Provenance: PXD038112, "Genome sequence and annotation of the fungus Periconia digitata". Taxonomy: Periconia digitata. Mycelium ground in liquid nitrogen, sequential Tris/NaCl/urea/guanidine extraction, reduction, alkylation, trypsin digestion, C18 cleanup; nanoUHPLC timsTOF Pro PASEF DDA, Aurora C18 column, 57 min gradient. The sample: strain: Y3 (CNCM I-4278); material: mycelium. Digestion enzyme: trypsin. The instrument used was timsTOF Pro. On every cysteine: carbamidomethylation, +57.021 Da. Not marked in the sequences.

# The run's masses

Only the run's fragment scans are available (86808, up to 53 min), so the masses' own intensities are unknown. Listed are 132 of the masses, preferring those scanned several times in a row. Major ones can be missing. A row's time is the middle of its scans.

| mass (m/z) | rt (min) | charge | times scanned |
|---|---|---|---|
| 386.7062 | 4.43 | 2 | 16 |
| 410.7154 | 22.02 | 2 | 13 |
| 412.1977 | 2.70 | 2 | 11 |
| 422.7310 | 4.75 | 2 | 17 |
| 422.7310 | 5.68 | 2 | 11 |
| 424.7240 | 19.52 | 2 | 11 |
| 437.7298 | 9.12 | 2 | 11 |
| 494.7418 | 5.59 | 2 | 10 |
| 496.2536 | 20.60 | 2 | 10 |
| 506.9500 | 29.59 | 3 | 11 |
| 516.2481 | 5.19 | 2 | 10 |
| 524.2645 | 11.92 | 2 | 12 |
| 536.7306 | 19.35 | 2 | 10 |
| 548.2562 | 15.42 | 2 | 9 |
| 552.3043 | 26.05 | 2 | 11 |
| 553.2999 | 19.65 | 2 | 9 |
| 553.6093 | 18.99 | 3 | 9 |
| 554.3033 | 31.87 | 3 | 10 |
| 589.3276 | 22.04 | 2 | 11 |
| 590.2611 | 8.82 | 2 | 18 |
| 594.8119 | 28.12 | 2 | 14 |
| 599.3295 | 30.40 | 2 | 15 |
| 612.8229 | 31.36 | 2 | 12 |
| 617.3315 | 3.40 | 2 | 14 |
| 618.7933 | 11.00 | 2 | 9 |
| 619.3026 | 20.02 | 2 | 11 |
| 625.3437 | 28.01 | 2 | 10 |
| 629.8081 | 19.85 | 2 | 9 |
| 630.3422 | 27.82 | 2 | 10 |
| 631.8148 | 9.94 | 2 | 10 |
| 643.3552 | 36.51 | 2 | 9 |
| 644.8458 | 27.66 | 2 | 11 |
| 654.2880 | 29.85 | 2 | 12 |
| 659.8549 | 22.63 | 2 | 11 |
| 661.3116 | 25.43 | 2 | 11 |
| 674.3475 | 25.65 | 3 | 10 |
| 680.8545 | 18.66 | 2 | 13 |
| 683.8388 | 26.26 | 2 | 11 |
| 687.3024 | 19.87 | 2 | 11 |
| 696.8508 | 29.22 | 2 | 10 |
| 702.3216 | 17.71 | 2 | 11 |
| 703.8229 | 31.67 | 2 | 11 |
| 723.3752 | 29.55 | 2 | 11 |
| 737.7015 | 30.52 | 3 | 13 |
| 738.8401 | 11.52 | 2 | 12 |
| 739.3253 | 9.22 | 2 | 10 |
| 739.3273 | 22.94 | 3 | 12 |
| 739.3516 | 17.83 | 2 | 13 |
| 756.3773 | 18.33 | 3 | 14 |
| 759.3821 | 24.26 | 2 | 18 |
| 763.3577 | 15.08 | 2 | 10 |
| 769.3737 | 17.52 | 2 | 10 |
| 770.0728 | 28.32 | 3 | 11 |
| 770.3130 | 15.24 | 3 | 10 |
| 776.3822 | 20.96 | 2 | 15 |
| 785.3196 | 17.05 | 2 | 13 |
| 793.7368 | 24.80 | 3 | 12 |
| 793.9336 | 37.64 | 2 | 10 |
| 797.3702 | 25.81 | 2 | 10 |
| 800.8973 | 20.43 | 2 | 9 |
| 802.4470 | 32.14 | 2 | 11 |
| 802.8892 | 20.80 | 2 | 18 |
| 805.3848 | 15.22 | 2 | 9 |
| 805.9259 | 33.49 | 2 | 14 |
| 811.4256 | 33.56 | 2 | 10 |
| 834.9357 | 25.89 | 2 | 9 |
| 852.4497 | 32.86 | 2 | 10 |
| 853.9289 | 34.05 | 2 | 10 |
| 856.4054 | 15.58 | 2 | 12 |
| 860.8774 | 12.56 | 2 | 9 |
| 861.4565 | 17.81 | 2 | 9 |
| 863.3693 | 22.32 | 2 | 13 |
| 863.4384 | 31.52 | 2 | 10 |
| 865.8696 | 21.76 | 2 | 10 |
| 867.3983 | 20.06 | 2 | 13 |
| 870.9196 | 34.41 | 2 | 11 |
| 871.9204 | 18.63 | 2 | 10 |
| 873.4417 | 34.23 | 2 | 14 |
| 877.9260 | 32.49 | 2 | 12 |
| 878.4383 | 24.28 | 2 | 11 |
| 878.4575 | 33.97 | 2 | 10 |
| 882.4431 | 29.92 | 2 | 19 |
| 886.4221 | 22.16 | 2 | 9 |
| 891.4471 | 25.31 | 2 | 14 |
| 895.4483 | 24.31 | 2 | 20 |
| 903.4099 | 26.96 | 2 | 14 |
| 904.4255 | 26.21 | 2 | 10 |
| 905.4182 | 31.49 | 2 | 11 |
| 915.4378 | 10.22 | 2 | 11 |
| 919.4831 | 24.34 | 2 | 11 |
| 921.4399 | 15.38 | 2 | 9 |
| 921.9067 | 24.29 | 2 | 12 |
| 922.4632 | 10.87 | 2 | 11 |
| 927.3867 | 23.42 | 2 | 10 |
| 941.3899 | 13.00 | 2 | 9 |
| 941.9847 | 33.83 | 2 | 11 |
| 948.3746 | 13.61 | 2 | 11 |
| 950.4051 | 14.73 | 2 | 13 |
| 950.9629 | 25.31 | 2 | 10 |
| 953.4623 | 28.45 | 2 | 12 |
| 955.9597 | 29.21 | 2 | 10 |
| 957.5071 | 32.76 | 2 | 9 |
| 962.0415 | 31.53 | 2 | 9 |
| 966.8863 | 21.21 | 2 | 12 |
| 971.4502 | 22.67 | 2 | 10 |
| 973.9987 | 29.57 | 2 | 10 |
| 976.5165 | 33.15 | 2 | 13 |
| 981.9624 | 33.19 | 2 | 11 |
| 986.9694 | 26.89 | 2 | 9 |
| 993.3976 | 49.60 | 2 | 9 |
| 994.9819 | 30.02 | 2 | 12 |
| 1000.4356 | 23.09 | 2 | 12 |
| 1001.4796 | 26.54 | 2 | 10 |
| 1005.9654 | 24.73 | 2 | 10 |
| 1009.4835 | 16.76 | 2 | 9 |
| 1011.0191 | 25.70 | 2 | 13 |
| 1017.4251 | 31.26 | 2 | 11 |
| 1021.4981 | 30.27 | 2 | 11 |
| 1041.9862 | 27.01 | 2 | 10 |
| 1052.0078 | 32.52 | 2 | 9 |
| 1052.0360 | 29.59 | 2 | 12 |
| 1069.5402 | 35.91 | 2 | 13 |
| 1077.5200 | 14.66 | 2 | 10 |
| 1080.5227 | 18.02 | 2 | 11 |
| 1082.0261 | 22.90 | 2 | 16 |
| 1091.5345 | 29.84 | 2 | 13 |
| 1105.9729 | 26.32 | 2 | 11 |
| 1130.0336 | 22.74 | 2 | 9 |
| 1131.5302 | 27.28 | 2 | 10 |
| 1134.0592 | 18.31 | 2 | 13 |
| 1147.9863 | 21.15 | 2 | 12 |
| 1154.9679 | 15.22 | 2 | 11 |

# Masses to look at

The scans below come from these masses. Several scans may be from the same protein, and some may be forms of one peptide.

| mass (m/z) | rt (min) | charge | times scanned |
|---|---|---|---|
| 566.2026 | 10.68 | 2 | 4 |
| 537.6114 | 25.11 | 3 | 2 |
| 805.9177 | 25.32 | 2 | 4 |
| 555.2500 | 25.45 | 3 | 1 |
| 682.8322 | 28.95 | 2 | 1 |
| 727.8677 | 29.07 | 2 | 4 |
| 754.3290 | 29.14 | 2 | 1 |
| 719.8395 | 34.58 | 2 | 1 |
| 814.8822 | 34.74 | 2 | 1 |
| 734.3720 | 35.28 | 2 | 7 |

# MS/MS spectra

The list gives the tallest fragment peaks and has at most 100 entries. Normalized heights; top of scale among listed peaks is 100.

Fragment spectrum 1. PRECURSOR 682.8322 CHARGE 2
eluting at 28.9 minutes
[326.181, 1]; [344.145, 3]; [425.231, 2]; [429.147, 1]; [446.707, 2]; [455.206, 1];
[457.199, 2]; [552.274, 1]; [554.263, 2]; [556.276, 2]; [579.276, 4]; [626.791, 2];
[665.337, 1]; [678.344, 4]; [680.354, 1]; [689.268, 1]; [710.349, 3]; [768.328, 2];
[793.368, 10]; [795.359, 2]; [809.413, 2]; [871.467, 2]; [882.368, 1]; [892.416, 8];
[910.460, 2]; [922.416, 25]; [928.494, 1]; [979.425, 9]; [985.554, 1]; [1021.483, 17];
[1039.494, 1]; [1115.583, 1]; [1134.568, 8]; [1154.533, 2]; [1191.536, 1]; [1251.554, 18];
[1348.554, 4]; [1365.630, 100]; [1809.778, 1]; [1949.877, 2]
Peptide call: ETIVEDVDMVSK [99%]
Ion assignments: 344.145 (internal VED), 425.231 (b4-H2O), 579.276 (y5), 678.344 (y6), 793.368 (y7), 922.416 (y8), 1021.483 (y9), 1134.568 (y10)

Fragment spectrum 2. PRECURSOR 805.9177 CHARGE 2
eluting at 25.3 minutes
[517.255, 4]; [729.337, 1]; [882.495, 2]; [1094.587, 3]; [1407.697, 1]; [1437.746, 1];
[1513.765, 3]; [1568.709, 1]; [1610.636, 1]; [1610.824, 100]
Peptide call: RLEAEGILPDPDASK [60%]
Ion assignments: 517.255 (y5), 729.337 (y7), 882.495 (b8), 1094.587 (b10)

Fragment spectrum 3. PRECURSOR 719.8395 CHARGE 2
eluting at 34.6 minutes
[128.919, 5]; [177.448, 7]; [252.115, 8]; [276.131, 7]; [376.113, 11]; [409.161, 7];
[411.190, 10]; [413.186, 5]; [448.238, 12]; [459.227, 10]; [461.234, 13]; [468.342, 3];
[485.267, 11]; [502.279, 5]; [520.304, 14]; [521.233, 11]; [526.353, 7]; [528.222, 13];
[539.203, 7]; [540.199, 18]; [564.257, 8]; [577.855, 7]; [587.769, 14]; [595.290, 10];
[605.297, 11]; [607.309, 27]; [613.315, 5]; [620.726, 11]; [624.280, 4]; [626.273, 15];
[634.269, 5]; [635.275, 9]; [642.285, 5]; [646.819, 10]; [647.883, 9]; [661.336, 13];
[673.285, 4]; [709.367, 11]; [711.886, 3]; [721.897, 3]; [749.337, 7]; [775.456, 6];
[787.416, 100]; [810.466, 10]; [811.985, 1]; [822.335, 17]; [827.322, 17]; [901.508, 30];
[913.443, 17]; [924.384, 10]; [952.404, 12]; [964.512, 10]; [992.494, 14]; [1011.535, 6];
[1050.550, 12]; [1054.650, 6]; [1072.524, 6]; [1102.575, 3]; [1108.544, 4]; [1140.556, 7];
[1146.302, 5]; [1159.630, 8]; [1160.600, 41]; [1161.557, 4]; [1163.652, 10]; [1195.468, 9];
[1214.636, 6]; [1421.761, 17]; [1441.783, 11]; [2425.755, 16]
Peptide call: FMEMLPVSEDIK [30%]
Ion assignments: 539.203 (b4), 634.269 (b5-H2O), 749.337 (b6), 787.416 (y7), 1160.600 (y10)

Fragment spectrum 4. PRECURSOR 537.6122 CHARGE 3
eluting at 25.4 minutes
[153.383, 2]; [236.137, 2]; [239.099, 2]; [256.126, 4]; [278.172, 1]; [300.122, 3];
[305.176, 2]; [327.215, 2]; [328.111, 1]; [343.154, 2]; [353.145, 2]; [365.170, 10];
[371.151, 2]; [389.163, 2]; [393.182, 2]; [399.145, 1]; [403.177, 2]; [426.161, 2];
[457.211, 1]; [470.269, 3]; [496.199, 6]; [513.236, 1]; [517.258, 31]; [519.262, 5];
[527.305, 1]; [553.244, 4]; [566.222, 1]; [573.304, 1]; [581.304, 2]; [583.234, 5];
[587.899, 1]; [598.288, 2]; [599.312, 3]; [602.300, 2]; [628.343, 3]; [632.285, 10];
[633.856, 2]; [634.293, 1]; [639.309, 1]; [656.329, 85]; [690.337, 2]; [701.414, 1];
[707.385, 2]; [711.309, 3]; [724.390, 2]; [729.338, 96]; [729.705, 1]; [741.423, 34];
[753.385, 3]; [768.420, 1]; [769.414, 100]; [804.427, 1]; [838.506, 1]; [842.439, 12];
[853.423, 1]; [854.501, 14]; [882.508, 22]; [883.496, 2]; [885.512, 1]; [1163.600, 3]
Peptide call: RLEAEGILPDPDASK [99%]
Ion assignments: 305.176 (y3), 328.111 (internal DPD), 365.170 (y7++), 371.151 (internal PDAS), 399.145 (internal DPDA), 403.177 (y4-NH3), 470.269 (b4), 496.199 (internal PDPDA), 517.258 (y5), 581.304 (b5-H2O), 583.234 (internal PDPDAS), 598.288 (y12-NH3++), 599.312 (b5), 632.285 (y6), 639.309 (b6-NH3), 656.329 (b6), 729.338 (y7), 741.423 (a7), 769.414 (b7), 854.501 (a8), 882.508 (b8)

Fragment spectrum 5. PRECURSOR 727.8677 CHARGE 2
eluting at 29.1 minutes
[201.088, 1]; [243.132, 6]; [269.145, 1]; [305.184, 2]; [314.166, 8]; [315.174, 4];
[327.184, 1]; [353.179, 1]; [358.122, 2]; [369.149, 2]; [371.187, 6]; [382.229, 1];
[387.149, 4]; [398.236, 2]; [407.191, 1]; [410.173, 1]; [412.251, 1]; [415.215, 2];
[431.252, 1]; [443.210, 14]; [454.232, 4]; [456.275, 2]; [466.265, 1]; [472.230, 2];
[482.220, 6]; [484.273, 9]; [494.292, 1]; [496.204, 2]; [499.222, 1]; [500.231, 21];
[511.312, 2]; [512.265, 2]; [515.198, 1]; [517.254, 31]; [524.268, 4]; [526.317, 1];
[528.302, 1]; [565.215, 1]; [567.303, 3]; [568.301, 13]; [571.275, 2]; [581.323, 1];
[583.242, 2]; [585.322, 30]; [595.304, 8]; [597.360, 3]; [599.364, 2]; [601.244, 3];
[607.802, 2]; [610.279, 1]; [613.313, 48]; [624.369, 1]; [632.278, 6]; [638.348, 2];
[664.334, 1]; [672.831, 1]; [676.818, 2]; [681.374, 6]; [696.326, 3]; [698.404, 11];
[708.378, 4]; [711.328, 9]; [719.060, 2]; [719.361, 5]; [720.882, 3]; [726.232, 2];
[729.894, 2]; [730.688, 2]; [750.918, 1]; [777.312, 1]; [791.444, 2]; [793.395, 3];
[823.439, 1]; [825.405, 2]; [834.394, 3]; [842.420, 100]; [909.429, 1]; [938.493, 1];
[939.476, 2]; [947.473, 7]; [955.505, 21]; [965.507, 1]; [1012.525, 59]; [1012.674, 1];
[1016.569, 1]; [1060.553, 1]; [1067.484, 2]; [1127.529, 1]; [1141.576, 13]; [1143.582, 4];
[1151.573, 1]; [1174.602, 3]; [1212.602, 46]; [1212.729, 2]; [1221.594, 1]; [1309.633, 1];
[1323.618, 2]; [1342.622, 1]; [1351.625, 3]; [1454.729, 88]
Against scan 4, this peptide measures about 156.09 Da lighter. The peaks in common include scan 4's y3, y5 and y6. Shifted by that mass: that scan's b4 to 314.166 (b3 here), b5 to 443.210 (b4 here), b6 to 500.231 (b5 here), b7 to 613.313 (b6 here).
Peptide call: LEAEGILPDPDASK [99%]
Ion assignments: 243.132 (b2), 305.184 (y3), 314.166 (b3), 371.187 (internal AEGI), 387.149 (internal EAEG), 415.215 (a4), 443.210 (b4), 482.220 (b5-H2O), 496.204 (internal PDPDA), 500.231 (b5), 517.254 (y5), 585.322 (a6), 595.304 (b6-H2O), 613.313 (b6), 632.278 (y6), 708.378 (b7-H2O), 711.328 (y7-H2O), 719.361 (parent-NH3++), 823.439 (b8), 825.405 (y8-NH3), 842.420 (y8), 955.505 (y9), 1012.525 (y10), 1141.576 (y11), 1212.602 (y12), 1221.594 (b12), 1323.618 (y13-H2O), 1454.729 (parent)

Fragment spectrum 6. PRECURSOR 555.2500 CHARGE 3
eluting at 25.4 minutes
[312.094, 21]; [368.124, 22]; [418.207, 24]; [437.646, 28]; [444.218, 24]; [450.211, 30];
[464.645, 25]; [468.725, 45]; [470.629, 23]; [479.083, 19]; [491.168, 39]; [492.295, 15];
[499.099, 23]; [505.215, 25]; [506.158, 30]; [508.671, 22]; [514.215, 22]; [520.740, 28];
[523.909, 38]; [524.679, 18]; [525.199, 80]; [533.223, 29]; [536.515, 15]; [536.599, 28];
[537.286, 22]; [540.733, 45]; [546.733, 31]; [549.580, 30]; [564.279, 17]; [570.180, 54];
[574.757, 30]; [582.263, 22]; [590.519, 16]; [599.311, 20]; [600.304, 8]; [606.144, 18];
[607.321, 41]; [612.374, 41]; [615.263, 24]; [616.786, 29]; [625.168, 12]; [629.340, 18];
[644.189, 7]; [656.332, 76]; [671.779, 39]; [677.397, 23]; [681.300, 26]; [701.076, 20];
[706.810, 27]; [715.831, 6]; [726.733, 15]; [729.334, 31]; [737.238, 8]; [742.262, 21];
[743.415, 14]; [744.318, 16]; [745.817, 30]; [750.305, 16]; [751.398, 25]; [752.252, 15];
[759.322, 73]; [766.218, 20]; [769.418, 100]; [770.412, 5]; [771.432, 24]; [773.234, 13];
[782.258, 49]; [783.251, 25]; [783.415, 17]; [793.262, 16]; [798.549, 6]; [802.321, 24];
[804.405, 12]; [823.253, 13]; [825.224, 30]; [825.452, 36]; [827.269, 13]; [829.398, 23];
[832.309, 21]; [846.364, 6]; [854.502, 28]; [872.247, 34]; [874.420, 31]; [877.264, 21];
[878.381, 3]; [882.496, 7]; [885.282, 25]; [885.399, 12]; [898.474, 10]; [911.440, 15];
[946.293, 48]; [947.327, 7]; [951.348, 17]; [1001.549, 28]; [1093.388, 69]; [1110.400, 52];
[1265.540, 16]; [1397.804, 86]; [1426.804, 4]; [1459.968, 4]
Compared with scan 4, the neutral mass is about 52.91 Da heavier. Recurring here: scan 4's b5, b6, b7 and b8. Moved by the same mass: that scan's y5 to 570.180, y7 to 782.258.
Peptide call: RLEAEGILPDPDASK and an iron(III) ion in place of three protons (+52.911 Da), position not fixed by the fragments [90%]
Ion assignments: 533.223 (y10++), 549.580 (parent-NH3+++), 570.180 (y5), 599.311 (b5), 656.332 (b6), 671.779 (b12-NH3++), 706.810 (b13-H2O++), 745.817 (y14-NH3++), 751.398 (b7-H2O), 759.322 (b14++), 769.418 (b7), 782.258 (y7), 854.502 (a8), 882.496 (b8), 1265.540 (y12)

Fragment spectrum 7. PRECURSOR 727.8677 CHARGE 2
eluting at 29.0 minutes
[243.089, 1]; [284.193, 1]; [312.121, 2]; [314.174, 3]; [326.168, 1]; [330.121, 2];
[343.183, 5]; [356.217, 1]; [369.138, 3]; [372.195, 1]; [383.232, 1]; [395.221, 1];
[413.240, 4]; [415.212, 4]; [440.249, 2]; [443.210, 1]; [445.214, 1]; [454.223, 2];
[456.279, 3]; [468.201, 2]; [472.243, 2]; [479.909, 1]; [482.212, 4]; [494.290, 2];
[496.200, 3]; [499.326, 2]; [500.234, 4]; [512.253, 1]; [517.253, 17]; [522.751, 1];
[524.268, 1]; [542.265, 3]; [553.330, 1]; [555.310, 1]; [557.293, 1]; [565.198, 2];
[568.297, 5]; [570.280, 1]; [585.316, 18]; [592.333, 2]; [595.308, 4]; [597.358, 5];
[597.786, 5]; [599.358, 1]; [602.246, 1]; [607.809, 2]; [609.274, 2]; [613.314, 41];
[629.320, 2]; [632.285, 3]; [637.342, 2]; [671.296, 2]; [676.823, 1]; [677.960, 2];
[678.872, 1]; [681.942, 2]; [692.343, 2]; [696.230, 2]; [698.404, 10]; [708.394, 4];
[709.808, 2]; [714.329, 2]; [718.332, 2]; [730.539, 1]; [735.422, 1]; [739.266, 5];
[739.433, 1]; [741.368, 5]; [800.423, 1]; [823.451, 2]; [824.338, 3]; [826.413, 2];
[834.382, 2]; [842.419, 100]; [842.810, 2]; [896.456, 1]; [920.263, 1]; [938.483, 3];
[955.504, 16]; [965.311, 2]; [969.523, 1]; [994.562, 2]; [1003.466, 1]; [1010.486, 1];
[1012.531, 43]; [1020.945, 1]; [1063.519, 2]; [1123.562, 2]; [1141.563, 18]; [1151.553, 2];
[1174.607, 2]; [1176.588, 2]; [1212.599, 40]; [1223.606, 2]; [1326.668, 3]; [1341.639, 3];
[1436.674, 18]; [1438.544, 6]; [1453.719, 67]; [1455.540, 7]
The same precursor as scan 5 and at about the same time. Recurring here: that scan's b8, y5, y6, y8, y9, y10, y11 and y12.
Peptide call: LEAEGILPDPDASK [99%]
Ion assignments: 284.193 (internal GIL), 314.174 (b3), 326.168 (internal LPD), 413.240 (internal EGIL), 443.210 (b4), 496.200 (internal PDPDA), 500.234 (b5), 517.253 (y5), 585.316 (a6), 595.308 (b6-H2O), 613.314 (b6), 632.285 (y6), 708.394 (b7-H2O), 823.451 (b8), 842.419 (y8), 938.483 (b9), 955.504 (y9), 1012.531 (y10), 1123.562 (y11-H2O), 1141.563 (y11), 1212.599 (y12), 1341.639 (y13)

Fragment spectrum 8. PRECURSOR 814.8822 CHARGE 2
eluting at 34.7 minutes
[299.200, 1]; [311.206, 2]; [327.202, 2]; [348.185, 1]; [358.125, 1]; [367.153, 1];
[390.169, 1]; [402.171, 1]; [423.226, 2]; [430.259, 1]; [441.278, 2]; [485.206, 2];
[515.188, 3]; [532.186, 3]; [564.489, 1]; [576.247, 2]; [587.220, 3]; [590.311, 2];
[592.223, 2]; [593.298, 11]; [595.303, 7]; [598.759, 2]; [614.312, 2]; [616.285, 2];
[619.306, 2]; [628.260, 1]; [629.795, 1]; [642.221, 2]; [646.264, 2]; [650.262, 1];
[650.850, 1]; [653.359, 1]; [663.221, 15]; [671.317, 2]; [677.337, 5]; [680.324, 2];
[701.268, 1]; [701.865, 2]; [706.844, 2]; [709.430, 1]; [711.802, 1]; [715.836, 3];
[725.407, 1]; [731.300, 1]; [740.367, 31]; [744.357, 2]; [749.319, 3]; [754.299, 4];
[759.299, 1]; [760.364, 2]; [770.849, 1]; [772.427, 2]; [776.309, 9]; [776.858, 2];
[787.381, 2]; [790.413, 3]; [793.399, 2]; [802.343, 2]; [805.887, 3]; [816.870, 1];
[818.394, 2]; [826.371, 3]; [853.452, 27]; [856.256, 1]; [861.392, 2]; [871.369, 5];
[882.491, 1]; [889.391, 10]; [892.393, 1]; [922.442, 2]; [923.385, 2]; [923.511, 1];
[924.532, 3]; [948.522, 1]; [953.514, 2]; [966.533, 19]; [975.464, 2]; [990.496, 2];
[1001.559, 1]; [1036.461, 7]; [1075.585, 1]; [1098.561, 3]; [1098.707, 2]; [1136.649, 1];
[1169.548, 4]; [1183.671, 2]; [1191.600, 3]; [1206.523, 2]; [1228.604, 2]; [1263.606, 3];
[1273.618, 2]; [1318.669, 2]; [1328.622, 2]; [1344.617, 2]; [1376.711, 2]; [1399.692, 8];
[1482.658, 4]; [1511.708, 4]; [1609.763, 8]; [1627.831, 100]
Peptide call: SGEEEMILFPSYAR [90%]
Ion assignments: 532.186 (b5), 593.298 (y5), 663.221 (b6), 740.367 (y6), 776.309 (b7), 853.452 (y7), 861.392 (a8), 889.391 (b8), 948.522 (y8-H2O), 966.533 (y8), 1036.461 (b9)

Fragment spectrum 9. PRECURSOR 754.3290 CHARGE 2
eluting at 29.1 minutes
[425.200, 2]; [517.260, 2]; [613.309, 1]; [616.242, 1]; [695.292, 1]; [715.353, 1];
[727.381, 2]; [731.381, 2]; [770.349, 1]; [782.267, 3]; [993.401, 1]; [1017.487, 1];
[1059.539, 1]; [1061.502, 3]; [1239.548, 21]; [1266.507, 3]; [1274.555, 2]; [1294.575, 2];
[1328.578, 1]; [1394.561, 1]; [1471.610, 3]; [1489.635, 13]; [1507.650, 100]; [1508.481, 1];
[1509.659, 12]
Peptide call: LEAEGILPDPDASK with an iron(III) ion in place of three protons (+52.911 Da); the site is not settled [40%]
Ion assignments: 425.200 (b4-H2O), 517.260 (y5), 613.309 (b6), 782.267 (y7), 1394.561 (y13), 1507.650 (parent)

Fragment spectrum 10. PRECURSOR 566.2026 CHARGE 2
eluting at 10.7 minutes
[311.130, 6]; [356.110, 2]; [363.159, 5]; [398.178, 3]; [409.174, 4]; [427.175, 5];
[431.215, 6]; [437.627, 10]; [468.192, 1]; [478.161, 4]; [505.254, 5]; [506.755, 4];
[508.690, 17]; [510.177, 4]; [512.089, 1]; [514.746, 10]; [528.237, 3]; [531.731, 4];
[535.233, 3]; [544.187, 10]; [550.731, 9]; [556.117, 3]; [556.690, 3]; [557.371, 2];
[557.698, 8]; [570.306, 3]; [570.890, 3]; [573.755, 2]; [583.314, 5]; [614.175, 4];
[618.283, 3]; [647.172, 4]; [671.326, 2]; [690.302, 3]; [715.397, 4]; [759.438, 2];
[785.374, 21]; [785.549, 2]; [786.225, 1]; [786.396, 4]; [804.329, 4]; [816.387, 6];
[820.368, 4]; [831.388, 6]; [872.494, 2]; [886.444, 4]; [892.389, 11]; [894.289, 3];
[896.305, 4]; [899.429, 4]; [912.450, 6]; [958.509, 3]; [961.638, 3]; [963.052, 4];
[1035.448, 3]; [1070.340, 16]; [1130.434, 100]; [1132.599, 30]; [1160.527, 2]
Peptide call: unknown

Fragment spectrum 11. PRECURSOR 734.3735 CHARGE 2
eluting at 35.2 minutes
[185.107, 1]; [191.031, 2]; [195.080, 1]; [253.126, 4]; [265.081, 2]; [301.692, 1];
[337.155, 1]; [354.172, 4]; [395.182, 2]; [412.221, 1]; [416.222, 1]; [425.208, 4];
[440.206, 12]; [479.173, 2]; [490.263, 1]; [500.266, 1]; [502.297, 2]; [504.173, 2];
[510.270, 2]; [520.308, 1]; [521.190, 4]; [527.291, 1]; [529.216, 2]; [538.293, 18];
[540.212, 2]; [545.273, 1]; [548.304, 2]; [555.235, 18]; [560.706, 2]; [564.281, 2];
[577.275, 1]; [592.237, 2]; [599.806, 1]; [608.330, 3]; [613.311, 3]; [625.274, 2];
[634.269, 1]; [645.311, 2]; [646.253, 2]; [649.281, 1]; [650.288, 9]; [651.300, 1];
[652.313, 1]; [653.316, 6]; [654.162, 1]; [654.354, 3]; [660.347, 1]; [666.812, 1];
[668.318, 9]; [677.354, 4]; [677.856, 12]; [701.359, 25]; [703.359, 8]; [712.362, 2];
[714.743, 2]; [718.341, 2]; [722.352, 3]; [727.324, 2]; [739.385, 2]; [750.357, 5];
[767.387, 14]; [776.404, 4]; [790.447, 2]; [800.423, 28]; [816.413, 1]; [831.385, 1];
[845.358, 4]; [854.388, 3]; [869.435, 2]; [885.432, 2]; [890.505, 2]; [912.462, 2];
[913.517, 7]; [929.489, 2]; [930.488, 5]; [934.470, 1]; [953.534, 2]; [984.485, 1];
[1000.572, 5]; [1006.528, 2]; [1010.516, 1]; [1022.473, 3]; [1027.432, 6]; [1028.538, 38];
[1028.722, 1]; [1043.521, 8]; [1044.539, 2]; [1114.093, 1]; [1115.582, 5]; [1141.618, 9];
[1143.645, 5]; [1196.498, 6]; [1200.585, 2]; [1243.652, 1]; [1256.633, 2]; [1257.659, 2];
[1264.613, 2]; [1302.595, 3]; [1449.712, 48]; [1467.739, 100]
Peptide call: unassigned

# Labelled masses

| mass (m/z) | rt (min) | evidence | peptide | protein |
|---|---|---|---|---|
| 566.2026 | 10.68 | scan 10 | unknown | - |
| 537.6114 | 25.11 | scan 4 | RLEAEGILPDPDASK | NADH dehydrogenase [ubiquinone] 1 beta subcomplex subunit 11, mitochondrial (A0A9W4U1E7) |
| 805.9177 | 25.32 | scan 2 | RLEAEGILPDPDASK (uncertain) | NADH dehydrogenase [ubiquinone] 1 beta subcomplex subunit 11, mitochondrial (A0A9W4U1E7), if the peptide is right |
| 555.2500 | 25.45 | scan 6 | RLEAEGILPDPDASK plus an iron(III) ion in place of three protons (+52.911 Da), site not determined | NADH dehydrogenase [ubiquinone] 1 beta subcomplex subunit 11, mitochondrial (A0A9W4U1E7) |
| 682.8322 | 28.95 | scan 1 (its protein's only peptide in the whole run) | ETIVEDVDMVSK | Apurinic-apyrimidinic endonuclease 1 (A0A9W4XK50) (rests on one peptide) |
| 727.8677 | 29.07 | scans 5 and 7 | LEAEGILPDPDASK | NADH dehydrogenase [ubiquinone] 1 beta subcomplex subunit 11, mitochondrial (A0A9W4U1E7) |
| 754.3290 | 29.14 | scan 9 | LEAEGILPDPDASK plus an iron(III) ion in place of three protons (+52.911 Da), site not determined (only a guess) | NADH dehydrogenase [ubiquinone] 1 beta subcomplex subunit 11, mitochondrial (A0A9W4U1E7), if the peptide is right |
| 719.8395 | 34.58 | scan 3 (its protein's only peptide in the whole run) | FMEMLPVSEDIK (only a guess) | DJ-1/PfpI domain-containing protein (A0A9W4UK35), if the peptide is right (rests on one peptide) |
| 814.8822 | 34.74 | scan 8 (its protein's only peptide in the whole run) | SGEEEMILFPSYAR | Phosphatidate phosphatase APP1 catalytic domain-containing protein (A0A9W4XQ66) (rests on one peptide) |
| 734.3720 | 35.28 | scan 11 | unknown | - |

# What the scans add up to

- Scans 4, 5, 6 and 7: 2 peptides of NADH dehydrogenase [ubiquinone] 1 beta subcomplex subunit 11, mitochondrial (PDIGIT_LOCUS103, A0A9W4U1E7). These scans cover residues 104-118 of its 120 residues. Scans 2 and 9 may belong here too.